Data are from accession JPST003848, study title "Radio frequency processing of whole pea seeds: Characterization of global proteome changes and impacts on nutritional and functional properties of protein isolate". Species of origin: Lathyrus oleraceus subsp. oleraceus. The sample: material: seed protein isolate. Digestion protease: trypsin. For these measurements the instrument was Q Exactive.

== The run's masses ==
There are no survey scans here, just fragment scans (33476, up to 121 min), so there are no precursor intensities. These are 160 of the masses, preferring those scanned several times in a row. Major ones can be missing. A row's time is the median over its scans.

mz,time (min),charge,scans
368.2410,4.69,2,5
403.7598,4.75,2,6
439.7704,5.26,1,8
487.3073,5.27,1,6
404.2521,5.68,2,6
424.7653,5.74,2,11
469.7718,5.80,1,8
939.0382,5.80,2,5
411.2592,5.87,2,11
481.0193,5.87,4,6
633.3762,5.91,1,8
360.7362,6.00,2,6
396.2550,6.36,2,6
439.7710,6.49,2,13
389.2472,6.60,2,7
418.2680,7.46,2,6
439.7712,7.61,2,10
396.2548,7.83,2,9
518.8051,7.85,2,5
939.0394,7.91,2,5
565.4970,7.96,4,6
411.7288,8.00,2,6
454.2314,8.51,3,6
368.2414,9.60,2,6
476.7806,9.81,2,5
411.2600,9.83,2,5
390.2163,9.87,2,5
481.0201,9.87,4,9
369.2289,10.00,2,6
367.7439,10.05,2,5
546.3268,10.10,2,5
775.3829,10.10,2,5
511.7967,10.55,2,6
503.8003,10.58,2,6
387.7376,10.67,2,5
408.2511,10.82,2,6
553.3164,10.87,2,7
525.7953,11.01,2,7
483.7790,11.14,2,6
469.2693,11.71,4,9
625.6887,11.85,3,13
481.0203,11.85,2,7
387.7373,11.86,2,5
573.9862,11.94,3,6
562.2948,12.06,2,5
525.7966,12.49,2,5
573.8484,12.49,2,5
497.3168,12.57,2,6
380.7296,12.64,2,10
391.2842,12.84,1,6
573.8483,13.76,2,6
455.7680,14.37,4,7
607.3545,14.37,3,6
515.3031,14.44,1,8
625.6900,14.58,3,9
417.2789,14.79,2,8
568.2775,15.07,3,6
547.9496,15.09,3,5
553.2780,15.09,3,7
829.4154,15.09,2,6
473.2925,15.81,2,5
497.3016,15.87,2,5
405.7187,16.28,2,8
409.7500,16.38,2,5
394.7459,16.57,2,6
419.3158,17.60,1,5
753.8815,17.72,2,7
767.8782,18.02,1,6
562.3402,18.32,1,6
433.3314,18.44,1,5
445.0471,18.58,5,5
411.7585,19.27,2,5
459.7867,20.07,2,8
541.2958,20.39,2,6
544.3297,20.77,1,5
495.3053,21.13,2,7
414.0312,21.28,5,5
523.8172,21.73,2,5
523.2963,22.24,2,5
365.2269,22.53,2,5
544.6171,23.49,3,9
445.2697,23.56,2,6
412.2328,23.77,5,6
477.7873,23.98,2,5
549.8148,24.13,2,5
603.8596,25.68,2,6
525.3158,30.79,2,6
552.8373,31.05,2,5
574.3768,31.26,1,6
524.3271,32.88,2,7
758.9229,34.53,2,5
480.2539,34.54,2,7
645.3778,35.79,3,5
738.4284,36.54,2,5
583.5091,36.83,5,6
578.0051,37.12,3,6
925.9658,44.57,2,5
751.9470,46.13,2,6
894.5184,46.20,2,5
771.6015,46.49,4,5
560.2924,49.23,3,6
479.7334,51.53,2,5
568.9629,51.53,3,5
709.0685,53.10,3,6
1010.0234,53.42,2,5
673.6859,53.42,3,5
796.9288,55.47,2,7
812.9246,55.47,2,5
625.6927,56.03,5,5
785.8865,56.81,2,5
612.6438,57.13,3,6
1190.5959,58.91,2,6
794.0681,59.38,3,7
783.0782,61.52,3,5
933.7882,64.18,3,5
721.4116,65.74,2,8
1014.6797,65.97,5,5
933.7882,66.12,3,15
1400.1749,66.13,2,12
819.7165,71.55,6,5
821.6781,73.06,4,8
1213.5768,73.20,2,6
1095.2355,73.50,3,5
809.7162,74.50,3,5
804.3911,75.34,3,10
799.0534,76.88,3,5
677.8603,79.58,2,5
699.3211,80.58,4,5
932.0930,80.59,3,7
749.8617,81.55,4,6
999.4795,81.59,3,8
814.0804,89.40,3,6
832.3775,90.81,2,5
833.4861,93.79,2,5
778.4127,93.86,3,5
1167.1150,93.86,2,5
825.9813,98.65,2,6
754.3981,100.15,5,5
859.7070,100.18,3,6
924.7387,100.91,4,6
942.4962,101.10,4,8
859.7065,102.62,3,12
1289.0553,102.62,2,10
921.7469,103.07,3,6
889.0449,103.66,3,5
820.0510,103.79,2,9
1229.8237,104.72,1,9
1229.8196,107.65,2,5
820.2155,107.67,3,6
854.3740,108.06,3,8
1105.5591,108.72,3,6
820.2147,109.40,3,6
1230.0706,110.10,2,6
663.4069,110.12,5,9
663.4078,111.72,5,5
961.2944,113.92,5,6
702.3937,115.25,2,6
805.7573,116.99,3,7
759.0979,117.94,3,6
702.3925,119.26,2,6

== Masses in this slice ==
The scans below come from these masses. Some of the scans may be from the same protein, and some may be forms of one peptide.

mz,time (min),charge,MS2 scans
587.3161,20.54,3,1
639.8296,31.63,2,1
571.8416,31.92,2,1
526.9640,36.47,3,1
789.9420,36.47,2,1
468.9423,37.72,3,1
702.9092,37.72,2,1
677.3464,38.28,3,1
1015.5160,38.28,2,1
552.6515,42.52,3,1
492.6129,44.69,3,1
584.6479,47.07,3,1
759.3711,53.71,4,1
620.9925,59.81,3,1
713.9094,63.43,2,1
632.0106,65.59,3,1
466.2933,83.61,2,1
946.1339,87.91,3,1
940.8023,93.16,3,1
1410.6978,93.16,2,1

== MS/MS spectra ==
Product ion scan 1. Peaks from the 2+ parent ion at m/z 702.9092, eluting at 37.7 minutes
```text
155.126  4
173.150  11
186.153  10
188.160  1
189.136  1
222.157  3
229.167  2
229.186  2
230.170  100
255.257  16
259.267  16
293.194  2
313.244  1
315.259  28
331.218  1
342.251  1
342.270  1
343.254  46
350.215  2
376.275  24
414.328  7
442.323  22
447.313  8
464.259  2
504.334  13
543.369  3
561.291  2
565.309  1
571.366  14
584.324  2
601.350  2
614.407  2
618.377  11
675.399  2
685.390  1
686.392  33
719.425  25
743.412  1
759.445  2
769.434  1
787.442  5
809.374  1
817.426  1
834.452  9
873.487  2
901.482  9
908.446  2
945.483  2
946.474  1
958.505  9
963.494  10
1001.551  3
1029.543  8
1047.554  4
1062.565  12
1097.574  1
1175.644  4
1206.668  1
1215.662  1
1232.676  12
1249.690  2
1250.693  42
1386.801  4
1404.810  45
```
Proposed peptide: [TMT6plex]-LVEDTNGAK[TMT6plex]
Assignment confidence: 99%
Source protein: SMP domain-containing protein (KIW84_056655, A0A9D4X228)
Fragment annotation:
```text
155.126  4 unknown
173.150  11 unknown
186.153  10 unknown
188.160  1 unknown
189.136  1 unknown
222.157  3 unknown
229.167  2 unknown
229.186  2 unknown
230.170  100 cleaved tag
255.257  16 unknown
259.267  16 unknown
293.194  2 unknown
313.244  1 unknown
315.259  28 a1
331.218  1 unknown
342.251  1 unknown
342.270  1 unknown
343.254  46 b1
350.215  2 unknown
376.275  24 y1
414.328  7 a2
442.323  22 b2
447.313  8 y2
464.259  2 unknown
504.334  13 y3
543.369  3 a3
561.291  2 unknown
565.309  1 unknown
571.366  14 b3
584.324  2 unknown
601.350  2 y4-NH3
614.407  2 unknown
618.377  11 y4
675.399  2 unknown
685.390  1 unknown
686.392  33 b4
719.425  25 y5
743.412  1 unknown
759.445  2 a5
769.434  1 b5-H2O
787.442  5 b5
809.374  1 unknown
817.426  1 y6-NH3
834.452  9 y6
873.487  2 a6
901.482  9 b6
908.446  2 unknown
945.483  2 y7-H2O
946.474  1 y7-NH3
958.505  9 b7
963.494  10 y7
1001.551  3 a8
1029.543  8 b8
1047.554  4 unknown
1062.565  12 y8
1097.574  1 unknown
1175.644  4 unknown
1206.668  1 unknown
1215.662  1 unknown
1232.676  12 unknown
1249.690  2 unknown
1250.693  42 unknown
1386.801  4 unknown
1404.810  45 p
```

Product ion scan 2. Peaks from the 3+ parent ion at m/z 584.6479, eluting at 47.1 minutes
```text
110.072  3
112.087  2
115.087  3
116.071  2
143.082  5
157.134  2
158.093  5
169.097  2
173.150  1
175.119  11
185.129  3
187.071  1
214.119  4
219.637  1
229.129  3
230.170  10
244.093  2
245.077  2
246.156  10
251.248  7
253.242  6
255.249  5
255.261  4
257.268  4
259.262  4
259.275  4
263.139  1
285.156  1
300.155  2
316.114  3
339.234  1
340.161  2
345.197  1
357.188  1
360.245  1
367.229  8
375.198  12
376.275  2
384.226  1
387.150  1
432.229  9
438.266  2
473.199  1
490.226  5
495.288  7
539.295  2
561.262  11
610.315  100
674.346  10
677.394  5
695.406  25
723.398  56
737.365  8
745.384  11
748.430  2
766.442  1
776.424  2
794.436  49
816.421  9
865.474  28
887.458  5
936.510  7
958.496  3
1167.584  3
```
Proposed peptide: [TMT6plex]-HAGDLAAAAALADEAR
Assignment confidence: 99%
Source protein: Uncharacterized protein (KIW84_058243, A0A9D5AP37)
Fragment annotation:
```text
110.072  3 immonium H
112.087  2 immonium R-NH3
115.087  3 internal AA-CO
116.071  2 unknown
143.082  5 internal AA
157.134  2 internal LA-CO
158.093  5 y1-NH3
169.097  2 unknown
173.150  1 unknown
175.119  11 y1
185.129  3 internal LA
187.071  1 internal AD
214.119  4 internal AAA
219.637  1 b2++
229.129  3 y2-NH3
230.170  10 cleaved tag
244.093  2 internal AGD
245.077  2 internal DE
246.156  10 y2
251.248  7 unknown
253.242  6 unknown
255.249  5 unknown
255.261  4 unknown
257.268  4 unknown
259.262  4 unknown
259.275  4 unknown
263.139  1 unknown
285.156  1 internal AAAA
300.155  2 internal DLA
316.114  3 internal ADE
339.234  1 a1
340.161  2 unknown
345.197  1 unknown
357.188  1 y3-H2O
360.245  1 unknown
367.229  8 b1
375.198  12 y3
376.275  2 unknown
384.226  1 unknown
387.150  1 internal ADEA
432.229  9 unknown
438.266  2 b2
473.199  1 y4-NH3
490.226  5 y4
495.288  7 b3
539.295  2 unknown
561.262  11 y5
610.315  100 b4
674.346  10 y6
677.394  5 unknown
695.406  25 a5
723.398  56 b5
737.365  8 unknown
745.384  11 y7
748.430  2 unknown
766.442  1 a6
776.424  2 b6-H2O
794.436  49 b6
816.421  9 y8
865.474  28 b7
887.458  5 y9
936.510  7 b8
958.496  3 y10
1167.584  3 unknown
```

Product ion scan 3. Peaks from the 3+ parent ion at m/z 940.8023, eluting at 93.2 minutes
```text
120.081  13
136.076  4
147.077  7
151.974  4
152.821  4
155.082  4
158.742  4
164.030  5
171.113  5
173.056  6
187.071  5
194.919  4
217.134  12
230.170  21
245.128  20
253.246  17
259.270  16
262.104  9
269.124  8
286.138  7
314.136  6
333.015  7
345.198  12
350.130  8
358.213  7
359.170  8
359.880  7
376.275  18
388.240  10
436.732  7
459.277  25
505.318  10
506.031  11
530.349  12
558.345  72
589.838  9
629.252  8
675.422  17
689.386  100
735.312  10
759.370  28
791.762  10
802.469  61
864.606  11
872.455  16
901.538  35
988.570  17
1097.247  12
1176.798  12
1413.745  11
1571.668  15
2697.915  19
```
Proposed peptide: [TMT6plex]-GTAVMLVSPTDGTDEIANPFIEADGA
Assignment confidence: 90%
Source protein: Sm-like protein lsm7 (KIW84_044960, A0A9D5AR30)
Fragment annotation:
```text
120.081  13 immonium F
136.076  4 unknown
147.077  7 y2
151.974  4 unknown
152.821  4 unknown
155.082  4 unknown
158.742  4 unknown
164.030  5 unknown
171.113  5 internal AV
173.056  6 internal DG
187.071  5 internal AD
194.919  4 unknown
217.134  12 internal PF-CO
230.170  21 cleaved tag
245.128  20 internal PF
253.246  17 unknown
259.270  16 unknown
262.104  9 y3
269.124  8 unknown
286.138  7 internal SPT
314.136  6 internal PTD
333.015  7 unknown
345.198  12 unknown
350.130  8 unknown
358.213  7 internal PFI
359.170  8 internal NPF
359.880  7 unknown
376.275  18 unknown
388.240  10 b2
436.732  7 unknown
459.277  25 b3
505.318  10 unknown
506.031  11 unknown
530.349  12 a4
558.345  72 b4
589.838  9 unknown
629.252  8 unknown
675.422  17 unknown
689.386  100 b5
735.312  10 unknown
759.370  28 unknown
791.762  10 unknown
802.469  61 b6
864.606  11 unknown
872.455  16 unknown
901.538  35 b7
988.570  17 b8
1097.247  12 unknown
1176.798  12 unknown
1413.745  11 unknown
1571.668  15 unknown
2697.915  19 unknown
```

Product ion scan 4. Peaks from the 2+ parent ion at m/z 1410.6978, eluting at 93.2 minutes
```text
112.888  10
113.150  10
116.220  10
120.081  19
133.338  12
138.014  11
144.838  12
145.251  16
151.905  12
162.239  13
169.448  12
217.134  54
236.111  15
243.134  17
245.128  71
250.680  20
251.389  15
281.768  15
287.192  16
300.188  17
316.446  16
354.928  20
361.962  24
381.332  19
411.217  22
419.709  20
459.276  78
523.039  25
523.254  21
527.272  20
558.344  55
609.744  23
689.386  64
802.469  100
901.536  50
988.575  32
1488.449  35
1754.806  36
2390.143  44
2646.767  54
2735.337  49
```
Same neutral mass as scan 3, in a different charge state and at about the same time. Shared peaks include scan 3's b3, b4, b5, b6, b7 and b8.
Proposed peptide: [TMT6plex]-GTAVMLVSPTDGTDEIANPFIEADGA
Assignment confidence: 90%
Source protein: Sm-like protein lsm7 (KIW84_044960, A0A9D5AR30)
Fragment annotation:
```text
112.888  10 unknown
113.150  10 unknown
116.220  10 unknown
120.081  19 immonium F
133.338  12 unknown
138.014  11 unknown
144.838  12 unknown
145.251  16 unknown
151.905  12 unknown
162.239  13 unknown
169.448  12 unknown
217.134  54 unknown
236.111  15 unknown
243.134  17 unknown
245.128  71 unknown
250.680  20 unknown
251.389  15 unknown
281.768  15 unknown
287.192  16 b1
300.188  17 unknown
316.446  16 unknown
354.928  20 unknown
361.962  24 unknown
381.332  19 unknown
411.217  22 unknown
419.709  20 unknown
459.276  78 b3
523.039  25 unknown
523.254  21 unknown
527.272  20 unknown
558.344  55 b4
609.744  23 unknown
689.386  64 b5
802.469  100 b6
901.536  50 b7
988.575  32 b8
1488.449  35 unknown
1754.806  36 unknown
2390.143  44 unknown
2646.767  54 unknown
2735.337  49 unknown
```

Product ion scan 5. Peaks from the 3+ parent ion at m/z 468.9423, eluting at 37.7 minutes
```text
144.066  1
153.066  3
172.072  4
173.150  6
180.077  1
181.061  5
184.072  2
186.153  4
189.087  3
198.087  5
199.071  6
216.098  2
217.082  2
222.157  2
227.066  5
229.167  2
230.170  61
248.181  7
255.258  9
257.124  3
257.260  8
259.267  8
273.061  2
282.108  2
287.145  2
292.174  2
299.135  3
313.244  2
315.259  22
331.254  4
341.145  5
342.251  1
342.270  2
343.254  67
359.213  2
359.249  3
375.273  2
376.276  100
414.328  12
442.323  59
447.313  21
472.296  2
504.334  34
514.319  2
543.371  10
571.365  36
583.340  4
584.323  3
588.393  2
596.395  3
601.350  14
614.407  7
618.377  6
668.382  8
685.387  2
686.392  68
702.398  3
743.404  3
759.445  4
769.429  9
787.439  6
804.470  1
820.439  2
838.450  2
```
The same neutral mass as scan 1, in a different charge state and at about the same time. The peaks in common include that scan's b2, b3, b4, b5, y1, y2, y3 and y4.
Proposed peptide: [TMT6plex]-LVEDTNGAK[TMT6plex]
Assignment confidence: 99%
Source protein: SMP domain-containing protein (KIW84_056655, A0A9D4X228)
Fragment annotation:
```text
144.066  1 unknown
153.066  3 unknown
172.072  4 internal NG
173.150  6 unknown
180.077  1 unknown
181.061  5 unknown
184.072  2 unknown
186.153  4 unknown
189.087  3 internal DT-CO
198.087  5 internal TN-H2O
199.071  6 internal DT-H2O
216.098  2 internal TN
217.082  2 internal DT
222.157  2 unknown
227.066  5 unknown
229.167  2 unknown
230.170  61 cleaved tag
248.181  7 unknown
255.258  9 unknown
257.124  3 unknown
257.260  8 unknown
259.267  8 unknown
273.061  2 unknown
282.108  2 unknown
287.145  2 unknown
292.174  2 unknown
299.135  3 unknown
313.244  2 unknown
315.259  22 a1
331.254  4 unknown
341.145  5 unknown
342.251  1 unknown
342.270  2 unknown
343.254  67 b1
359.213  2 unknown
359.249  3 y1-NH3
375.273  2 unknown
376.276  100 y1
414.328  12 a2
442.323  59 b2
447.313  21 y2
472.296  2 unknown
504.334  34 y3
514.319  2 unknown
543.371  10 a3
571.365  36 b3
583.340  4 unknown
584.323  3 unknown
588.393  2 unknown
596.395  3 unknown
601.350  14 y4-NH3
614.407  7 unknown
618.377  6 y4
668.382  8 b4-H2O
685.387  2 unknown
686.392  68 b4
702.398  3 y5-NH3
743.404  3 unknown
759.445  4 a5
769.429  9 b5-H2O
787.439  6 b5
804.470  1 unknown
820.439  2 unknown
838.450  2 unknown
```

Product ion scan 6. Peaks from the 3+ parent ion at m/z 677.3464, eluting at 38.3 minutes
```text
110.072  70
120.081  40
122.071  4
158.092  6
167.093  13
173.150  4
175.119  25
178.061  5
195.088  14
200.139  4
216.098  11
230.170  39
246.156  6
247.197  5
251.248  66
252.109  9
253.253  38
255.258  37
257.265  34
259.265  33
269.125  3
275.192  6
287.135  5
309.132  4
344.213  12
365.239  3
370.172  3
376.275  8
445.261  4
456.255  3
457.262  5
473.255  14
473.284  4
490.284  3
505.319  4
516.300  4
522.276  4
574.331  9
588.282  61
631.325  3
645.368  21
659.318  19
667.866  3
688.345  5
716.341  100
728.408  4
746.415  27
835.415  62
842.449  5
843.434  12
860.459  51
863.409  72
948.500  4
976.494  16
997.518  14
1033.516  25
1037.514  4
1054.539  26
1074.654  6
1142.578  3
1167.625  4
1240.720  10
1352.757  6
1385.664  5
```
Proposed peptide: [TMT6plex]-NEDAGFIGHNTATNIAR
Assignment confidence: 99%
Source protein: SMP domain-containing protein (KIW84_056655, A0A9D4X228)
Fragment annotation:
```text
110.072  70 immonium H
120.081  40 immonium F
122.071  4 unknown
158.092  6 y1-NH3
167.093  13 internal GH-CO
173.150  4 unknown
175.119  25 y1
178.061  5 unknown
195.088  14 internal GH
200.139  4 unknown
216.098  11 internal NT
230.170  39 cleaved tag
246.156  6 y2
247.197  5 unknown
251.248  66 unknown
252.109  9 internal HN
253.253  38 unknown
255.258  37 unknown
257.265  34 unknown
259.265  33 unknown
269.125  3 internal NTA-H2O
275.192  6 unknown
287.135  5 internal NTA
309.132  4 internal GHN
344.213  12 b1
365.239  3 unknown
370.172  3 unknown
376.275  8 unknown
445.261  4 a2
456.255  3 y4-NH3
457.262  5 unknown
473.255  14 b2
473.284  4 y4
490.284  3 unknown
505.319  4 unknown
516.300  4 unknown
522.276  4 unknown
574.331  9 y5
588.282  61 b3
631.325  3 a4
645.368  21 y6
659.318  19 b4
667.866  3 unknown
688.345  5 a5
716.341  100 b5
728.408  4 y7-H2O
746.415  27 y7
835.415  62 a6
842.449  5 y8-H2O
843.434  12 y8-NH3
860.459  51 y8
863.409  72 b6
948.500  4 a7
976.494  16 b7
997.518  14 y9
1033.516  25 b8
1037.514  4 y10-NH3
1054.539  26 y10
1074.654  6 unknown
1142.578  3 unknown
1167.625  4 y11
1240.720  10 unknown
1352.757  6 unknown
1385.664  5 b11
```

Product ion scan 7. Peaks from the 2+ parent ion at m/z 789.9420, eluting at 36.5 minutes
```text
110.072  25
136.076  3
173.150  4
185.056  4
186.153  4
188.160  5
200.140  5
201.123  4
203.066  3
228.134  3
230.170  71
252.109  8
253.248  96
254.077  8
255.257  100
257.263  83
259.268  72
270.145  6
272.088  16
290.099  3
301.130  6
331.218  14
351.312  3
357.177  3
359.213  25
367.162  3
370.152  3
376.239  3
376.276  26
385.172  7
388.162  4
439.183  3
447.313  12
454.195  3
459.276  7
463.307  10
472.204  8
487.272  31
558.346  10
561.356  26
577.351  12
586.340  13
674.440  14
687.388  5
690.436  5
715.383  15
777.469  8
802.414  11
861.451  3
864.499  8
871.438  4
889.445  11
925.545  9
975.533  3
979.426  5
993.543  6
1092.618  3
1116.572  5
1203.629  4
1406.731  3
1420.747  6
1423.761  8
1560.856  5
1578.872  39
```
Proposed peptide: [TMT6plex]-EQVESSLNSK[TMT6plex]
Assignment confidence: 99%
Source protein: BolA-like protein 2 (KIW84_071322, A0A9D4ZVQ3)
Fragment annotation:
```text
110.072  25 unknown
136.076  3 unknown
173.150  4 unknown
185.056  4 unknown
186.153  4 unknown
188.160  5 unknown
200.140  5 unknown
201.123  4 unknown
203.066  3 unknown
228.134  3 unknown
230.170  71 cleaved tag
252.109  8 unknown
253.248  96 unknown
254.077  8 unknown
255.257  100 unknown
257.263  83 unknown
259.268  72 unknown
270.145  6 unknown
272.088  16 unknown
290.099  3 unknown
301.130  6 unknown
331.218  14 a1
351.312  3 unknown
357.177  3 internal QVE
359.213  25 b1
367.162  3 unknown
370.152  3 unknown
376.239  3 unknown
376.276  26 y1
385.172  7 unknown
388.162  4 unknown
439.183  3 unknown
447.313  12 unknown
454.195  3 unknown
459.276  7 a2
463.307  10 y2
472.204  8 unknown
487.272  31 b2
558.346  10 a3
561.356  26 unknown
577.351  12 y3
586.340  13 b3
674.440  14 unknown
687.388  5 a4
690.436  5 y4
715.383  15 b4
777.469  8 y5
802.414  11 b5
861.451  3 a6
864.499  8 y6
871.438  4 b6-H2O
889.445  11 b6
925.545  9 unknown
975.533  3 y7-H2O
979.426  5 unknown
993.543  6 y7
1092.618  3 y8
1116.572  5 b8
1203.629  4 unknown
1406.731  3 unknown
1420.747  6 unknown
1423.761  8 unknown
1560.856  5 unknown
1578.872  39 p
```

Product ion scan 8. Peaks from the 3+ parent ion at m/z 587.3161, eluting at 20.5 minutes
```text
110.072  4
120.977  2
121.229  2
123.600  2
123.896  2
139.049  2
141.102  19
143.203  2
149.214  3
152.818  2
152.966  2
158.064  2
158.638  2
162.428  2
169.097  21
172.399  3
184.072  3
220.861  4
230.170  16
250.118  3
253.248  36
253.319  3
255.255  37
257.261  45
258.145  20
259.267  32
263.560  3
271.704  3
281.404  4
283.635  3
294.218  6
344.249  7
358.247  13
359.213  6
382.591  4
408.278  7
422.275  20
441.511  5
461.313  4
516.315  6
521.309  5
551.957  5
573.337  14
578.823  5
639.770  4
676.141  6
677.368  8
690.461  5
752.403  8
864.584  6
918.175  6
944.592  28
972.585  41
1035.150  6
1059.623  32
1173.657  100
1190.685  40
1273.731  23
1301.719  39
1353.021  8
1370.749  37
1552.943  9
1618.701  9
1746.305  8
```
Proposed peptide: [TMT6plex]-K[TMT6plex]QQESNQSNPAA
Assignment confidence: 99%
Source protein: BolA-like protein 2 (KIW84_071322, A0A9D4ZVQ3)
Fragment annotation:
```text
110.072  4 unknown
120.977  2 unknown
121.229  2 unknown
123.600  2 unknown
123.896  2 unknown
139.049  2 unknown
141.102  19 unknown
143.203  2 unknown
149.214  3 unknown
152.818  2 unknown
152.966  2 unknown
158.064  2 unknown
158.638  2 unknown
162.428  2 unknown
169.097  21 unknown
172.399  3 unknown
184.072  3 unknown
220.861  4 unknown
230.170  16 cleaved tag
250.118  3 unknown
253.248  36 unknown
253.319  3 unknown
255.255  37 unknown
257.261  45 unknown
258.145  20 y3
259.267  32 unknown
263.560  3 unknown
271.704  3 unknown
281.404  4 unknown
283.635  3 unknown
294.218  6 b1++
344.249  7 unknown
358.247  13 b2++
359.213  6 unknown
382.591  4 unknown
408.278  7 unknown
422.275  20 b3++
441.511  5 unknown
461.313  4 unknown
516.315  6 unknown
521.309  5 b5-H2O++
551.957  5 unknown
573.337  14 unknown
578.823  5 b6-NH3++
639.770  4 unknown
676.141  6 unknown
677.368  8 unknown
690.461  5 unknown
752.403  8 unknown
864.584  6 unknown
918.175  6 unknown
944.592  28 a4
972.585  41 b4
1035.150  6 unknown
1059.623  32 b5
1173.657  100 b6
1190.685  40 unknown
1273.731  23 a7
1301.719  39 b7
1353.021  8 unknown
1370.749  37 b8-H2O
1552.943  9 unknown
1618.701  9 unknown
1746.305  8 unknown
```

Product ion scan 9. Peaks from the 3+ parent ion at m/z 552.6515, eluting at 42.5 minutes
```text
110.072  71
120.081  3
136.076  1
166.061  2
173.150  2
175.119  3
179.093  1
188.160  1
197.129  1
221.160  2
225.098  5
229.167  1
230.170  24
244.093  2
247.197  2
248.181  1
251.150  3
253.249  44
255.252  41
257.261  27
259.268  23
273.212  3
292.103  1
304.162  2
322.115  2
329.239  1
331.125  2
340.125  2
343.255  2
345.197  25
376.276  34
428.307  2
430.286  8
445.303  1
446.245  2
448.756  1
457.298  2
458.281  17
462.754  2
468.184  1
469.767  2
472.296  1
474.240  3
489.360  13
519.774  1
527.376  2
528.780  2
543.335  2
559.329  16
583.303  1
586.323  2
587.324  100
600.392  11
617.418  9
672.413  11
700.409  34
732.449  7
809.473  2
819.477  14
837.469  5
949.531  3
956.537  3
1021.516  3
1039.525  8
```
Proposed peptide: [TMT6plex]-DIEIHSDQIK[TMT6plex]
Assignment confidence: 99%
Source protein: ATP-dependent Clp protease proteolytic subunit (KIW84_074036, A0A9D4VRN1)
Fragment annotation:
```text
110.072  71 immonium H
120.081  3 unknown
136.076  1 unknown
166.061  2 unknown
173.150  2 unknown
175.119  3 unknown
179.093  1 unknown
188.160  1 unknown
197.129  1 unknown
221.160  2 unknown
225.098  5 internal HS
229.167  1 unknown
230.170  24 cleaved tag
244.093  2 internal DQ
247.197  2 unknown
248.181  1 unknown
251.150  3 internal IH
253.249  44 unknown
255.252  41 unknown
257.261  27 unknown
259.268  23 unknown
273.212  3 unknown
292.103  1 unknown
304.162  2 unknown
322.115  2 internal HSD-H2O
329.239  1 unknown
331.125  2 internal SDQ
340.125  2 internal HSD
343.255  2 unknown
345.197  25 b1
376.276  34 y1
428.307  2 unknown
430.286  8 a2
445.303  1 unknown
446.245  2 unknown
448.756  1 unknown
457.298  2 unknown
458.281  17 b2
462.754  2 b6++
468.184  1 internal HSDQ
469.767  2 y6-H2O++
472.296  1 unknown
474.240  3 unknown
489.360  13 y2
519.774  1 unknown
527.376  2 unknown
528.780  2 unknown
543.335  2 unknown
559.329  16 a3
583.303  1 unknown
586.323  2 unknown
587.324  100 b3
600.392  11 y3-NH3
617.418  9 y3
672.413  11 a4
700.409  34 b4
732.449  7 y4
809.473  2 a5
819.477  14 y5
837.469  5 b5
949.531  3 unknown
956.537  3 y6
1021.516  3 b7-H2O
1039.525  8 b7
```

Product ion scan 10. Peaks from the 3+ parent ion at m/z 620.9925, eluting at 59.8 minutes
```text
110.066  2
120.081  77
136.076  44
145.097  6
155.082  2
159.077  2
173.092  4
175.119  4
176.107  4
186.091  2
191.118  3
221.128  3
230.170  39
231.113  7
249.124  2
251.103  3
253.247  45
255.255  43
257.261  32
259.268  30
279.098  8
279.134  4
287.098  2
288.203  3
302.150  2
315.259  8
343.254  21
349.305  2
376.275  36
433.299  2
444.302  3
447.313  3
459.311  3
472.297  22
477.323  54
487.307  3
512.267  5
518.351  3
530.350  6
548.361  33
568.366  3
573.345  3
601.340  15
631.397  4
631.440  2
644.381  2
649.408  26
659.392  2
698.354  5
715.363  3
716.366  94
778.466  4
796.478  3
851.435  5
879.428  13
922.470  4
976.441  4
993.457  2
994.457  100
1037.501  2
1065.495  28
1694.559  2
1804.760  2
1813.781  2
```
Proposed peptide: [TMT6plex]-LEEDYDAFTATK[TMT6plex]
Assignment confidence: 99%
Source protein: Universal stress protein phos34 (KIW84_044052, A0A9D5ASI6)
Fragment annotation:
```text
110.066  2 unknown
120.081  77 immonium F
136.076  44 immonium Y
145.097  6 internal TA-CO
155.082  2 internal TA-H2O
159.077  2 unknown
173.092  4 internal TA
175.119  4 unknown
176.107  4 unknown
186.091  2 unknown
191.118  3 unknown
221.128  3 internal FT-CO
230.170  39 cleaved tag
231.113  7 internal FT-H2O
249.124  2 internal FT
251.103  3 internal DY-CO
253.247  45 unknown
255.255  43 unknown
257.261  32 unknown
259.268  30 unknown
279.098  8 internal DY
279.134  4 unknown
287.098  2 unknown
288.203  3 unknown
302.150  2 unknown
315.259  8 a1
343.254  21 b1
349.305  2 unknown
376.275  36 y1
433.299  2 unknown
444.302  3 a2
447.313  3 unknown
459.311  3 y2-H2O
472.297  22 b2
477.323  54 y2
487.307  3 unknown
512.267  5 unknown
518.351  3 unknown
530.350  6 y3-H2O
548.361  33 y3
568.366  3 unknown
573.345  3 a3
601.340  15 b3
631.397  4 y4-H2O
631.440  2 unknown
644.381  2 unknown
649.408  26 y4
659.392  2 unknown
698.354  5 b4-H2O
715.363  3 unknown
716.366  94 b4
778.466  4 y5-H2O
796.478  3 y5
851.435  5 a5
879.428  13 b5
922.470  4 unknown
976.441  4 b6-H2O
993.457  2 unknown
994.457  100 b6
1037.501  2 a7
1065.495  28 b7
1694.559  2 unknown
1804.760  2 unknown
1813.781  2 unknown
```

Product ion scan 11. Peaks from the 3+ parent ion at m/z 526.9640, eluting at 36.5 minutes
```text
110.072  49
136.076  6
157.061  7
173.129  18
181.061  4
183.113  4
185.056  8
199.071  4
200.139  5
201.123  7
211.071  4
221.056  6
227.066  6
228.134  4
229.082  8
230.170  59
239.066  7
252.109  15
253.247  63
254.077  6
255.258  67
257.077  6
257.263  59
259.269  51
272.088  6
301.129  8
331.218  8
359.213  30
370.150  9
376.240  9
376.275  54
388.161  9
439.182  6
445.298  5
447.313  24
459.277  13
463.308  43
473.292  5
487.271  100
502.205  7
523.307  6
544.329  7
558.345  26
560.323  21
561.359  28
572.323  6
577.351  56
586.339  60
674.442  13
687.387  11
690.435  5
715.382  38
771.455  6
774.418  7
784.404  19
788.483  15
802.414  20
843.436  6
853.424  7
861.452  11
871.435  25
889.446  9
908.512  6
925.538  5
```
The same neutral mass as scan 7, in a different charge state and at about the same time. Recurring here: scan 7's b3, b4, b5, b6, y1, y2, y3 and y4.
Proposed peptide: [TMT6plex]-EQVESSLNSK[TMT6plex]
Assignment confidence: 99%
Source protein: BolA-like protein 2 (KIW84_071322, A0A9D4ZVQ3)
Fragment annotation:
```text
110.072  49 unknown
136.076  6 unknown
157.061  7 unknown
173.129  18 internal SL-CO
181.061  4 unknown
183.113  4 internal SL-H2O
185.056  8 unknown
199.071  4 unknown
200.139  5 internal QV-CO
201.123  7 internal SL
211.071  4 unknown
221.056  6 unknown
227.066  6 unknown
228.134  4 internal QV
229.082  8 unknown
230.170  59 cleaved tag
239.066  7 unknown
252.109  15 unknown
253.247  63 unknown
254.077  6 unknown
255.258  67 unknown
257.077  6 unknown
257.263  59 unknown
259.269  51 unknown
272.088  6 unknown
301.129  8 unknown
331.218  8 a1
359.213  30 b1
370.150  9 unknown
376.240  9 unknown
376.275  54 y1
388.161  9 unknown
439.182  6 unknown
445.298  5 y2-H2O
447.313  24 unknown
459.277  13 a2
463.308  43 y2
473.292  5 unknown
487.271  100 b2
502.205  7 unknown
523.307  6 unknown
544.329  7 unknown
558.345  26 a3
560.323  21 y3-NH3
561.359  28 unknown
572.323  6 unknown
577.351  56 y3
586.339  60 b3
674.442  13 unknown
687.387  11 a4
690.435  5 y4
715.382  38 b4
771.455  6 unknown
774.418  7 a5
784.404  19 b5-H2O
788.483  15 unknown
802.414  20 b5
843.436  6 unknown
853.424  7 unknown
861.452  11 a6
871.435  25 b6-H2O
889.446  9 b6
908.512  6 unknown
925.538  5 unknown
```

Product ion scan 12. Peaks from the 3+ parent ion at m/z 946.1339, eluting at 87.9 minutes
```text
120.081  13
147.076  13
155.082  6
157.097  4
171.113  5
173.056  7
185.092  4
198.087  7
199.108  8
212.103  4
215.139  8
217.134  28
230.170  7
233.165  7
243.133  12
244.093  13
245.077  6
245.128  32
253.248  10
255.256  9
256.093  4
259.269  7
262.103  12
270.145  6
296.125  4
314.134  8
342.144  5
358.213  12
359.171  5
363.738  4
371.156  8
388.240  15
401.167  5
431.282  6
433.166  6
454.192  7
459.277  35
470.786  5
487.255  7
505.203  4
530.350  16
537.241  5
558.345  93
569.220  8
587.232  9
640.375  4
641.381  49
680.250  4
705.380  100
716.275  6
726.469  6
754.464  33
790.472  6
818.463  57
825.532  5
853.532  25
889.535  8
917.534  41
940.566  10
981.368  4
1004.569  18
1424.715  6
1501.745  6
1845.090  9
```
Compared with scan 3, this peptide measures about 15.99 Da heavier. The peaks in common include scan 3's b2, b3, b4, y2 and y3. Shifted by that mass: that scan's b5 to 705.380, b6 to 818.463, b7 to 917.534, b8 to 1004.569.
Proposed peptide: [TMT6plex]-GTAVM[Oxidation]LVSPTDGTDEIANPFIEADGA
Assignment confidence: 90%
Source protein: Sm-like protein lsm7 (KIW84_044960, A0A9D5AR30)
Fragment annotation:
```text
120.081  13 immonium F
147.076  13 y2
155.082  6 unknown
157.097  4 internal SP-CO
171.113  5 internal AV
173.056  7 internal DG
185.092  4 internal SP
198.087  7 unknown
199.108  8 internal PT
212.103  4 internal NP
215.139  8 internal EI-CO
217.134  28 internal PF-CO
230.170  7 cleaved tag
233.165  7 unknown
243.133  12 internal EI
244.093  13 y3-H2O
245.077  6 internal DE
245.128  32 internal PF
253.248  10 unknown
255.256  9 unknown
256.093  4 unknown
259.269  7 unknown
262.103  12 y3
270.145  6 unknown
296.125  4 internal PTD-H2O
314.134  8 internal PTD
342.144  5 unknown
358.213  12 internal PFI
359.171  5 internal NPF
363.738  4 unknown
371.156  8 internal PTDG
388.240  15 b2
401.167  5 internal SPTD
431.282  6 a3
433.166  6 unknown
454.192  7 unknown
459.277  35 b3
470.786  5 unknown
487.255  7 internal PFIE
505.203  4 unknown
530.350  16 a4
537.241  5 unknown
558.345  93 b4
569.220  8 unknown
587.232  9 internal PTDGTD
640.375  4 unknown
641.381  49 b5-CH4SO
680.250  4 unknown
705.380  100 b5
716.275  6 unknown
726.469  6 unknown
754.464  33 b6-CH4SO
790.472  6 a6
818.463  57 b6
825.532  5 unknown
853.532  25 b7-CH4SO
889.535  8 a7
917.534  41 b7
940.566  10 b8-CH4SO
981.368  4 unknown
1004.569  18 b8
1424.715  6 unknown
1501.745  6 unknown
1845.090  9 unknown
```

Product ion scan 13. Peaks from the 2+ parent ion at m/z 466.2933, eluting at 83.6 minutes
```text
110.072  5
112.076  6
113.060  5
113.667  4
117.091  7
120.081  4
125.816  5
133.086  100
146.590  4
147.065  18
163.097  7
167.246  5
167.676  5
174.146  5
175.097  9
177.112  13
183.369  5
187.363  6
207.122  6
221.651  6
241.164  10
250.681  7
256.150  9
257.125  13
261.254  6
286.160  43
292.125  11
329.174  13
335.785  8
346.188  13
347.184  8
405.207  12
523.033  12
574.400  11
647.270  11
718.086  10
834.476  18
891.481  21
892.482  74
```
Proposed peptide: no confident match

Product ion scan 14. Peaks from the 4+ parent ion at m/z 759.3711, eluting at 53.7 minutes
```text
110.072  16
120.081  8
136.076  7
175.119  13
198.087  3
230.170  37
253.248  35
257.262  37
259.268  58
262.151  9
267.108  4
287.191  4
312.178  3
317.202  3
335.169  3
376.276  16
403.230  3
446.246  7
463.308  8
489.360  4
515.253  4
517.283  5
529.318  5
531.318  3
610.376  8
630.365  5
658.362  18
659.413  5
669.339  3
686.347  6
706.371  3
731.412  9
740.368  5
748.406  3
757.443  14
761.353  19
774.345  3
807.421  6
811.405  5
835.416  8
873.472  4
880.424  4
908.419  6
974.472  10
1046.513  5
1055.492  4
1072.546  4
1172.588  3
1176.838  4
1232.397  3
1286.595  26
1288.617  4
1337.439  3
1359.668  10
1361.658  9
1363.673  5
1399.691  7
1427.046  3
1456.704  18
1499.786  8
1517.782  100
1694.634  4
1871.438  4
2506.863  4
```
Proposed peptide: [TMT6plex]-GFGTNEHGQEIGFNTEIYAAHEIDR
Assignment confidence: 99%
Source protein: 3-isopropylmalate dehydrogenase (KIW84_058357, A0A9D5AM99)
Fragment annotation:
```text
110.072  16 immonium H
120.081  8 immonium F
136.076  7 immonium Y
175.119  13 y1
198.087  3 unknown
230.170  37 cleaved tag
253.248  35 unknown
257.262  37 unknown
259.268  58 unknown
262.151  9 unknown
267.108  4 unknown
287.191  4 b1
312.178  3 unknown
317.202  3 unknown
335.169  3 y5++
376.276  16 unknown
403.230  3 y3
446.246  7 unknown
463.308  8 unknown
489.360  4 unknown
515.253  4 b8++
517.283  5 unknown
529.318  5 unknown
531.318  3 unknown
610.376  8 unknown
630.365  5 unknown
658.362  18 unknown
659.413  5 unknown
669.339  3 unknown
686.347  6 unknown
706.371  3 b5
731.412  9 unknown
740.368  5 y6
748.406  3 unknown
757.443  14 unknown
761.353  19 unknown
774.345  3 unknown
807.421  6 a6
811.405  5 y7
835.416  8 b6
873.472  4 unknown
880.424  4 unknown
908.419  6 unknown
974.472  10 y8
1046.513  5 unknown
1055.492  4 unknown
1072.546  4 unknown
1172.588  3 unknown
1176.838  4 unknown
1232.397  3 unknown
1286.595  26 b10
1288.617  4 unknown
1337.439  3 unknown
1359.668  10 unknown
1361.658  9 unknown
1363.673  5 unknown
1399.691  7 b11
1427.046  3 unknown
1456.704  18 b12
1499.786  8 unknown
1517.782  100 unknown
1694.634  4 unknown
1871.438  4 unknown
2506.863  4 unknown
```
Probably co-isolated: [TMT6plex]-SEAEDFFSK[TMT6plex] (2+, m/z 759.40): y1 376.276, b2 446.246, y2 463.308, b3 517.283, y3 610.376, y4 757.443, b5 761.353, b6 908.419, b7 1055.492, y7 1072.546

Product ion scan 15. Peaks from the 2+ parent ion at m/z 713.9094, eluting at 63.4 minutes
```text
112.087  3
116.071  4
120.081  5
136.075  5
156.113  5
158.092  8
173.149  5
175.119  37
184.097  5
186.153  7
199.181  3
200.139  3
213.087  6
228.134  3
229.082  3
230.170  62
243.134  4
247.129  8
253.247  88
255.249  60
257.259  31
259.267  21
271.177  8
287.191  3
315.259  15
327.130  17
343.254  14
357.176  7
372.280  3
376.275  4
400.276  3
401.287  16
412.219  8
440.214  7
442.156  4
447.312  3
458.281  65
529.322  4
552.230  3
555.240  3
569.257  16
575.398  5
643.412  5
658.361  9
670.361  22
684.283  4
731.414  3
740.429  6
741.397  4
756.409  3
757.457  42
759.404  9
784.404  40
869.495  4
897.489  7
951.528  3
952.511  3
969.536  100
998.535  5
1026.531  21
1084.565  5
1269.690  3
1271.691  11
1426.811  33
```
Proposed peptide: [TMT6plex]-IDPDNIEILR
Assignment confidence: 99%
Source protein: Uncharacterized protein (KIW84_058243, A0A9D5AP37)
Fragment annotation:
```text
112.087  3 immonium R-NH3
116.071  4 unknown
120.081  5 unknown
136.075  5 unknown
156.113  5 unknown
158.092  8 y1-NH3
173.149  5 unknown
175.119  37 y1
184.097  5 unknown
186.153  7 unknown
199.181  3 unknown
200.139  3 internal NI-CO
213.087  6 internal DP
228.134  3 internal NI
229.082  3 unknown
230.170  62 cleaved tag
243.134  4 internal IE
247.129  8 unknown
253.247  88 unknown
255.249  60 unknown
257.259  31 unknown
259.267  21 unknown
271.177  8 y2-NH3
287.191  3 unknown
315.259  15 a1
327.130  17 internal PDN
343.254  14 b1
357.176  7 internal NIE
372.280  3 unknown
376.275  4 unknown
400.276  3 unknown
401.287  16 y3
412.219  8 unknown
440.214  7 internal PDNI
442.156  4 internal DPDN
447.312  3 unknown
458.281  65 b2
529.322  4 unknown
552.230  3 unknown
555.240  3 unknown
569.257  16 internal PDNIE
575.398  5 unknown
643.412  5 y5
658.361  9 unknown
670.361  22 b4
684.283  4 unknown
731.414  3 unknown
740.429  6 y6-NH3
741.397  4 unknown
756.409  3 a5
757.457  42 y6
759.404  9 unknown
784.404  40 b5
869.495  4 a6
897.489  7 b6
951.528  3 y8-H2O
952.511  3 y8-NH3
969.536  100 y8
998.535  5 a7
1026.531  21 b7
1084.565  5 y9
1269.690  3 unknown
1271.691  11 unknown
1426.811  33 p
```

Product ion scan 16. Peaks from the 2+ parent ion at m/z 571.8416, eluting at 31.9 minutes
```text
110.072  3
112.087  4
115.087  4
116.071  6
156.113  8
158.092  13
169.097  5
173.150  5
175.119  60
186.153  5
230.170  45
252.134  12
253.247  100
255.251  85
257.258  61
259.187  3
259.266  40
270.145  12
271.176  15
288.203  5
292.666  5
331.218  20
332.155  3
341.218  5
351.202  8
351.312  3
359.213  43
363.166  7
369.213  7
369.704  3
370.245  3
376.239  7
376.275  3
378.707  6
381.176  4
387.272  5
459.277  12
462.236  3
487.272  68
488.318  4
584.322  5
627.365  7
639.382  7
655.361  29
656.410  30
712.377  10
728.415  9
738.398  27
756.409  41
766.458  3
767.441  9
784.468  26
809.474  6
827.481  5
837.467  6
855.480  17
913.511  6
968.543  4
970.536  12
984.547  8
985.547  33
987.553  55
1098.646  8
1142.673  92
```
Proposed peptide: [TMT6plex]-EQPATVLR
Assignment confidence: 99%
Source protein: Isocitrate lyase (KIW84_036285, A0A9D4Y472)
Fragment annotation:
```text
110.072  3 unknown
112.087  4 immonium R-NH3
115.087  4 unknown
116.071  6 unknown
156.113  8 unknown
158.092  13 y1-NH3
169.097  5 unknown
173.150  5 unknown
175.119  60 y1
186.153  5 unknown
230.170  45 cleaved tag
252.134  12 internal PAT-H2O
253.247  100 unknown
255.251  85 unknown
257.258  61 unknown
259.187  3 unknown
259.266  40 unknown
270.145  12 internal PAT
271.176  15 y2-NH3
288.203  5 y2
292.666  5 unknown
331.218  20 a1
332.155  3 unknown
341.218  5 unknown
351.202  8 unknown
351.312  3 unknown
359.213  43 b1
363.166  7 unknown
369.213  7 internal PATV
369.704  3 unknown
370.245  3 y3-NH3
376.239  7 unknown
376.275  3 unknown
378.707  6 unknown
381.176  4 unknown
387.272  5 y3
459.277  12 a2
462.236  3 unknown
487.272  68 b2
488.318  4 y4
584.322  5 b3
627.365  7 a4
639.382  7 y6-NH3
655.361  29 b4
656.410  30 y6
712.377  10 unknown
728.415  9 a5
738.398  27 b5-H2O
756.409  41 b5
766.458  3 y7-H2O
767.441  9 y7-NH3
784.468  26 y7
809.474  6 unknown
827.481  5 a6
837.467  6 b6-H2O
855.480  17 b6
913.511  6 unknown
968.543  4 unknown
970.536  12 unknown
984.547  8 unknown
985.547  33 unknown
987.553  55 unknown
1098.646  8 unknown
1142.673  92 p
```

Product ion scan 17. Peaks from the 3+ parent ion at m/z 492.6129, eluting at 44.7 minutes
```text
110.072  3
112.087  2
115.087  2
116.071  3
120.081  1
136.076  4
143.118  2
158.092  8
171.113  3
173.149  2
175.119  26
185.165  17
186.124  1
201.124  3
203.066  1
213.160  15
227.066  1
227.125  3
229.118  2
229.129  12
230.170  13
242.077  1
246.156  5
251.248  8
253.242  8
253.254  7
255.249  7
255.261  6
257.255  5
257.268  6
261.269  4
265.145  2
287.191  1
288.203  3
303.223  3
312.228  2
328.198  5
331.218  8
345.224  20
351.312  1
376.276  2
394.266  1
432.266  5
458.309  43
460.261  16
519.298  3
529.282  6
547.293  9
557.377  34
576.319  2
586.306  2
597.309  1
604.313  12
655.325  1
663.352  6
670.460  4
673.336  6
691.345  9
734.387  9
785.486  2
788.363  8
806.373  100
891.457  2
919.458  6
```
Proposed peptide: [TMT6plex]-TESGSDIVIVAR
Assignment confidence: 99%
Source protein: Isocitrate lyase (KIW84_036285, A0A9D4Y472)
Fragment annotation:
```text
110.072  3 unknown
112.087  2 immonium R-NH3
115.087  2 unknown
116.071  3 unknown
120.081  1 unknown
136.076  4 unknown
143.118  2 internal VA-CO
158.092  8 y1-NH3
171.113  3 internal VA
173.149  2 unknown
175.119  26 y1
185.165  17 internal IV-CO
186.124  1 unknown
201.124  3 internal DI-CO
203.066  1 internal SD
213.160  15 internal IV
227.066  1 unknown
227.125  3 unknown
229.118  2 internal DI
229.129  12 y2-NH3
230.170  13 cleaved tag
242.077  1 unknown
246.156  5 y2
251.248  8 unknown
253.242  8 unknown
253.254  7 unknown
255.249  7 unknown
255.261  6 unknown
257.255  5 unknown
257.268  6 unknown
261.269  4 unknown
265.145  2 unknown
287.191  1 unknown
288.203  3 unknown
303.223  3 a1
312.228  2 internal VIV
328.198  5 y3-NH3
331.218  8 b1
345.224  20 y3
351.312  1 unknown
376.276  2 unknown
394.266  1 unknown
432.266  5 a2
458.309  43 y4
460.261  16 b2
519.298  3 a3
529.282  6 b3-H2O
547.293  9 b3
557.377  34 y5
576.319  2 a4
586.306  2 b4-H2O
597.309  1 unknown
604.313  12 b4
655.325  1 unknown
663.352  6 a5
670.460  4 y6
673.336  6 b5-H2O
691.345  9 b5
734.387  9 unknown
785.486  2 y7
788.363  8 b6-H2O
806.373  100 b6
891.457  2 a7
919.458  6 b7
```

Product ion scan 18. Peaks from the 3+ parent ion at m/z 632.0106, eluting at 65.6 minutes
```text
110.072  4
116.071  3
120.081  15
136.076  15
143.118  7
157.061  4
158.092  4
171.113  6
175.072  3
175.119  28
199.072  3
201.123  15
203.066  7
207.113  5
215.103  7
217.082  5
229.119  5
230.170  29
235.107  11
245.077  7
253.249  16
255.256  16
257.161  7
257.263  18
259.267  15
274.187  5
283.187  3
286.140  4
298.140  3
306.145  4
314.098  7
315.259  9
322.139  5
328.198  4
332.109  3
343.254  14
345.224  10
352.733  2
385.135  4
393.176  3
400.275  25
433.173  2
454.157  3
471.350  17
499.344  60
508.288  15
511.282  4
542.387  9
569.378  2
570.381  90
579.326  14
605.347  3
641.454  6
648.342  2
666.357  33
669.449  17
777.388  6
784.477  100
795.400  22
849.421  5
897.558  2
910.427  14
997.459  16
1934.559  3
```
Proposed peptide: [TMT6plex]-IGVAVDLSDESAYAVR
Assignment confidence: 99%
Source protein: Universal stress protein phos34 (KIW84_044052, A0A9D5ASI6)
Fragment annotation:
```text
110.072  4 unknown
116.071  3 unknown
120.081  15 unknown
136.076  15 immonium Y
143.118  7 internal VA-CO
157.061  4 unknown
158.092  4 y1-NH3
171.113  6 internal VA
175.072  3 internal SD-CO
175.119  28 y1
199.072  3 internal ES-H2O
201.123  15 internal LS
203.066  7 internal SD
207.113  5 internal AY-CO
215.103  7 internal VD
217.082  5 internal ES
229.119  5 internal DL
230.170  29 cleaved tag
235.107  11 internal AY
245.077  7 internal DE
253.249  16 unknown
255.256  16 unknown
257.161  7 y2-NH3
257.263  18 unknown
259.267  15 unknown
274.187  5 y2
283.187  3 unknown
286.140  4 internal AVD
298.140  3 unknown
306.145  4 internal AYA
314.098  7 internal SDE-H2O
315.259  9 a1
322.139  5 internal SAY
328.198  4 y3-NH3
332.109  3 internal SDE
343.254  14 b1
345.224  10 y3
352.733  2 unknown
385.135  4 unknown
393.176  3 internal SAYA
400.275  25 b2
433.173  2 unknown
454.157  3 unknown
471.350  17 a3
499.344  60 b3
508.288  15 y4
511.282  4 unknown
542.387  9 a4
569.378  2 unknown
570.381  90 b4
579.326  14 y5
605.347  3 unknown
641.454  6 a5
648.342  2 y6-H2O
666.357  33 y6
669.449  17 b5
777.388  6 y7-H2O
784.477  100 b6
795.400  22 y7
849.421  5 unknown
897.558  2 b7
910.427  14 y8
997.459  16 y9
1934.559  3 unknown
```

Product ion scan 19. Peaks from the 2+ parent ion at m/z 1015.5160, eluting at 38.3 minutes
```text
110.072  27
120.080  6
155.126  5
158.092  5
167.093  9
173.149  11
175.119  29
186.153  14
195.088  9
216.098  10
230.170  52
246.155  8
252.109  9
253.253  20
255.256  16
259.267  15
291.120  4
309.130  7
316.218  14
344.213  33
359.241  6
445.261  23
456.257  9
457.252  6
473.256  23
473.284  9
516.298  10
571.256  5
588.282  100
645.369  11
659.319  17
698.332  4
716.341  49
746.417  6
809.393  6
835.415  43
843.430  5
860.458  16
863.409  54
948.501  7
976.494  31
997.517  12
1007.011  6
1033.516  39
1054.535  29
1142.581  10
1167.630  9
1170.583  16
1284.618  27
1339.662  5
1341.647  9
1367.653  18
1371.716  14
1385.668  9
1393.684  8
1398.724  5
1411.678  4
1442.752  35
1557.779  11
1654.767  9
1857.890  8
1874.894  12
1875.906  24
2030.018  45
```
The same neutral mass as scan 6, at another charge and at about the same time. Shared peaks include that scan's y2, y4, y6, y7, y8, y9, y10 and y11.
Proposed peptide: [TMT6plex]-NEDAGFIGHNTATNIAR
Assignment confidence: 99%
Source protein: SMP domain-containing protein (KIW84_056655, A0A9D4X228)
Fragment annotation:
```text
110.072  27 immonium H
120.080  6 immonium F
155.126  5 unknown
158.092  5 y1-NH3
167.093  9 internal GH-CO
173.149  11 unknown
175.119  29 y1
186.153  14 unknown
195.088  9 internal GH
216.098  10 internal NT
230.170  52 cleaved tag
246.155  8 y2
252.109  9 internal HN
253.253  20 unknown
255.256  16 unknown
259.267  15 unknown
291.120  4 unknown
309.130  7 internal GHN
316.218  14 a1
344.213  33 b1
359.241  6 y3
445.261  23 a2
456.257  9 y4-NH3
457.252  6 unknown
473.256  23 b2
473.284  9 y4
516.298  10 unknown
571.256  5 b3-NH3
588.282  100 b3
645.369  11 y6
659.319  17 b4
698.332  4 b5-H2O
716.341  49 b5
746.417  6 y7
809.393  6 unknown
835.415  43 a6
843.430  5 y8-NH3
860.458  16 y8
863.409  54 b6
948.501  7 a7
976.494  31 b7
997.517  12 y9
1007.011  6 p-NH3++
1033.516  39 b8
1054.535  29 y10
1142.581  10 a9
1167.630  9 y11
1170.583  16 b9
1284.618  27 b10
1339.662  5 unknown
1341.647  9 unknown
1367.653  18 b11-H2O
1371.716  14 y13
1385.668  9 b11
1393.684  8 unknown
1398.724  5 unknown
1411.678  4 unknown
1442.752  35 y14
1557.779  11 unknown
1654.767  9 b14-NH3
1857.890  8 unknown
1874.894  12 unknown
1875.906  24 unknown
2030.018  45 p
```

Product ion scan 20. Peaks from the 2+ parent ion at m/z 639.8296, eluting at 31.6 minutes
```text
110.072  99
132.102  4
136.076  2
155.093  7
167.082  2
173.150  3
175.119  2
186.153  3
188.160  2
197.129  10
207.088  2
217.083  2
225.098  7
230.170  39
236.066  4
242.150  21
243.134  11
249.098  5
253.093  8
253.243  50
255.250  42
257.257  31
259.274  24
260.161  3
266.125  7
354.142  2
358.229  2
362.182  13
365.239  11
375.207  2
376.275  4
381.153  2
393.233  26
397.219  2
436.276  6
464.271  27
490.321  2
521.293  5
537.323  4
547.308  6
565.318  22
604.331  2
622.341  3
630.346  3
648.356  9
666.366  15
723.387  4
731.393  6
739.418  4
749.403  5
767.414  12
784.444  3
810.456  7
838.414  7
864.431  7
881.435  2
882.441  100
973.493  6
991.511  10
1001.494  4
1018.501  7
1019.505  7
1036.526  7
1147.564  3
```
Proposed peptide: [TMT6plex]-YATTTDHQL
Assignment confidence: 99%
Source protein: Isocitrate lyase (KIW84_036285, A0A9D4Y472)
Fragment annotation:
```text
110.072  99 immonium H
132.102  4 y1
136.076  2 immonium Y
155.093  7 unknown
167.082  2 unknown
173.150  3 unknown
175.119  2 unknown
186.153  3 unknown
188.160  2 unknown
197.129  10 unknown
207.088  2 unknown
217.083  2 internal TD
225.098  7 internal DH-CO
230.170  39 cleaved tag
236.066  4 unknown
242.150  21 y2-H2O
243.134  11 y2-NH3
249.098  5 unknown
253.093  8 internal DH
253.243  50 unknown
255.250  42 unknown
257.257  31 unknown
259.274  24 unknown
260.161  3 y2
266.125  7 internal HQ
354.142  2 internal TDH
358.229  2 unknown
362.182  13 unknown
365.239  11 a1
375.207  2 unknown
376.275  4 unknown
381.153  2 internal DHQ
393.233  26 b1
397.219  2 y3
436.276  6 a2
464.271  27 b2
490.321  2 unknown
521.293  5 unknown
537.323  4 a3
547.308  6 b3-H2O
565.318  22 b3
604.331  2 unknown
622.341  3 unknown
630.346  3 unknown
648.356  9 b4-H2O
666.366  15 b4
723.387  4 unknown
731.393  6 unknown
739.418  4 a5
749.403  5 b5-H2O
767.414  12 b5
784.444  3 unknown
810.456  7 unknown
838.414  7 unknown
864.431  7 b6-H2O
881.435  2 unknown
882.441  100 b6
973.493  6 unknown
991.511  10 a7
1001.494  4 b7-H2O
1018.501  7 unknown
1019.505  7 b7
1036.526  7 unknown
1147.564  3 b8
```

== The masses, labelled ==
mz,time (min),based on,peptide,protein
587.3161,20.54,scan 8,[TMT6plex]-K[TMT6plex]QQESNQSNPAA,BolA-like protein 2 (A0A9D4ZVQ3)
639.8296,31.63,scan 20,[TMT6plex]-YATTTDHQL,Isocitrate lyase (A0A9D4Y472)
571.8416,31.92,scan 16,[TMT6plex]-EQPATVLR,Isocitrate lyase (A0A9D4Y472)
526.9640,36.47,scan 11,[TMT6plex]-EQVESSLNSK[TMT6plex],BolA-like protein 2 (A0A9D4ZVQ3)
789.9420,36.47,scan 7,[TMT6plex]-EQVESSLNSK[TMT6plex],BolA-like protein 2 (A0A9D4ZVQ3)
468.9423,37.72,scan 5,[TMT6plex]-LVEDTNGAK[TMT6plex],SMP domain-containing protein (A0A9D4X228)
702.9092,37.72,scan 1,[TMT6plex]-LVEDTNGAK[TMT6plex],SMP domain-containing protein (A0A9D4X228)
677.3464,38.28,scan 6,[TMT6plex]-NEDAGFIGHNTATNIAR,SMP domain-containing protein (A0A9D4X228)
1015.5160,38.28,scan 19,[TMT6plex]-NEDAGFIGHNTATNIAR,SMP domain-containing protein (A0A9D4X228)
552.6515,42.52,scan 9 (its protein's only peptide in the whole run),[TMT6plex]-DIEIHSDQIK[TMT6plex],ATP-dependent Clp protease proteolytic subunit (A0A9D4VRN1) (rests on one peptide)
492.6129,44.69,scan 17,[TMT6plex]-TESGSDIVIVAR,Isocitrate lyase (A0A9D4Y472)
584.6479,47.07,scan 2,[TMT6plex]-HAGDLAAAAALADEAR,Uncharacterized protein (A0A9D5AP37)
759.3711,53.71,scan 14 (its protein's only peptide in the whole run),[TMT6plex]-GFGTNEHGQEIGFNTEIYAAHEIDR,3-isopropylmalate dehydrogenase (A0A9D5AM99) (rests on one peptide)
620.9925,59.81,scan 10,[TMT6plex]-LEEDYDAFTATK[TMT6plex],Universal stress protein phos34 (A0A9D5ASI6)
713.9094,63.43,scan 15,[TMT6plex]-IDPDNIEILR,Uncharacterized protein (A0A9D5AP37)
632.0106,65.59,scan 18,[TMT6plex]-IGVAVDLSDESAYAVR,Universal stress protein phos34 (A0A9D5ASI6)
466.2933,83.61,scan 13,not assigned,-
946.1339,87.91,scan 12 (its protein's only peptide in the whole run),[TMT6plex]-GTAVM[Oxidation]LVSPTDGTDEIANPFIEADGA,Sm-like protein lsm7 (A0A9D5AR30) (rests on one peptide)
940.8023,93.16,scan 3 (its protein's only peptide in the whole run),[TMT6plex]-GTAVMLVSPTDGTDEIANPFIEADGA,Sm-like protein lsm7 (A0A9D5AR30) (rests on one peptide)
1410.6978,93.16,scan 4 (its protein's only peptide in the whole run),[TMT6plex]-GTAVMLVSPTDGTDEIANPFIEADGA,Sm-like protein lsm7 (A0A9D5AR30) (rests on one peptide)

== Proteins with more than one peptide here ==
- Scans 1, 5, 6 and 19: 2 peptides of SMP domain-containing protein (KIW84_056655, A0A9D4X228). These scans cover residues 66-82 and 111-119 of its 125 residues.
- Scans 2 and 15: 2 peptides of Uncharacterized protein (KIW84_058243, A0A9D5AP37). These scans cover residues 157-166 and 477-492 of its 952 residues.
- Scans 7, 8 and 11: 2 peptides of BolA-like protein 2 (KIW84_071322, A0A9D4ZVQ3). These scans cover residues 6-15 and 82-93 of its 93 residues.
- Scans 10 and 18: 2 peptides of Universal stress protein phos34 (KIW84_044052, A0A9D5ASI6). These scans cover residues 45-60 and 125-136 of its 329 residues.
- Scans 16, 17 and 20: 3 peptides of Isocitrate lyase (KIW84_036285, A0A9D4Y472). These scans cover residues 11-18, 155-166 and 297-305 of its 305 residues.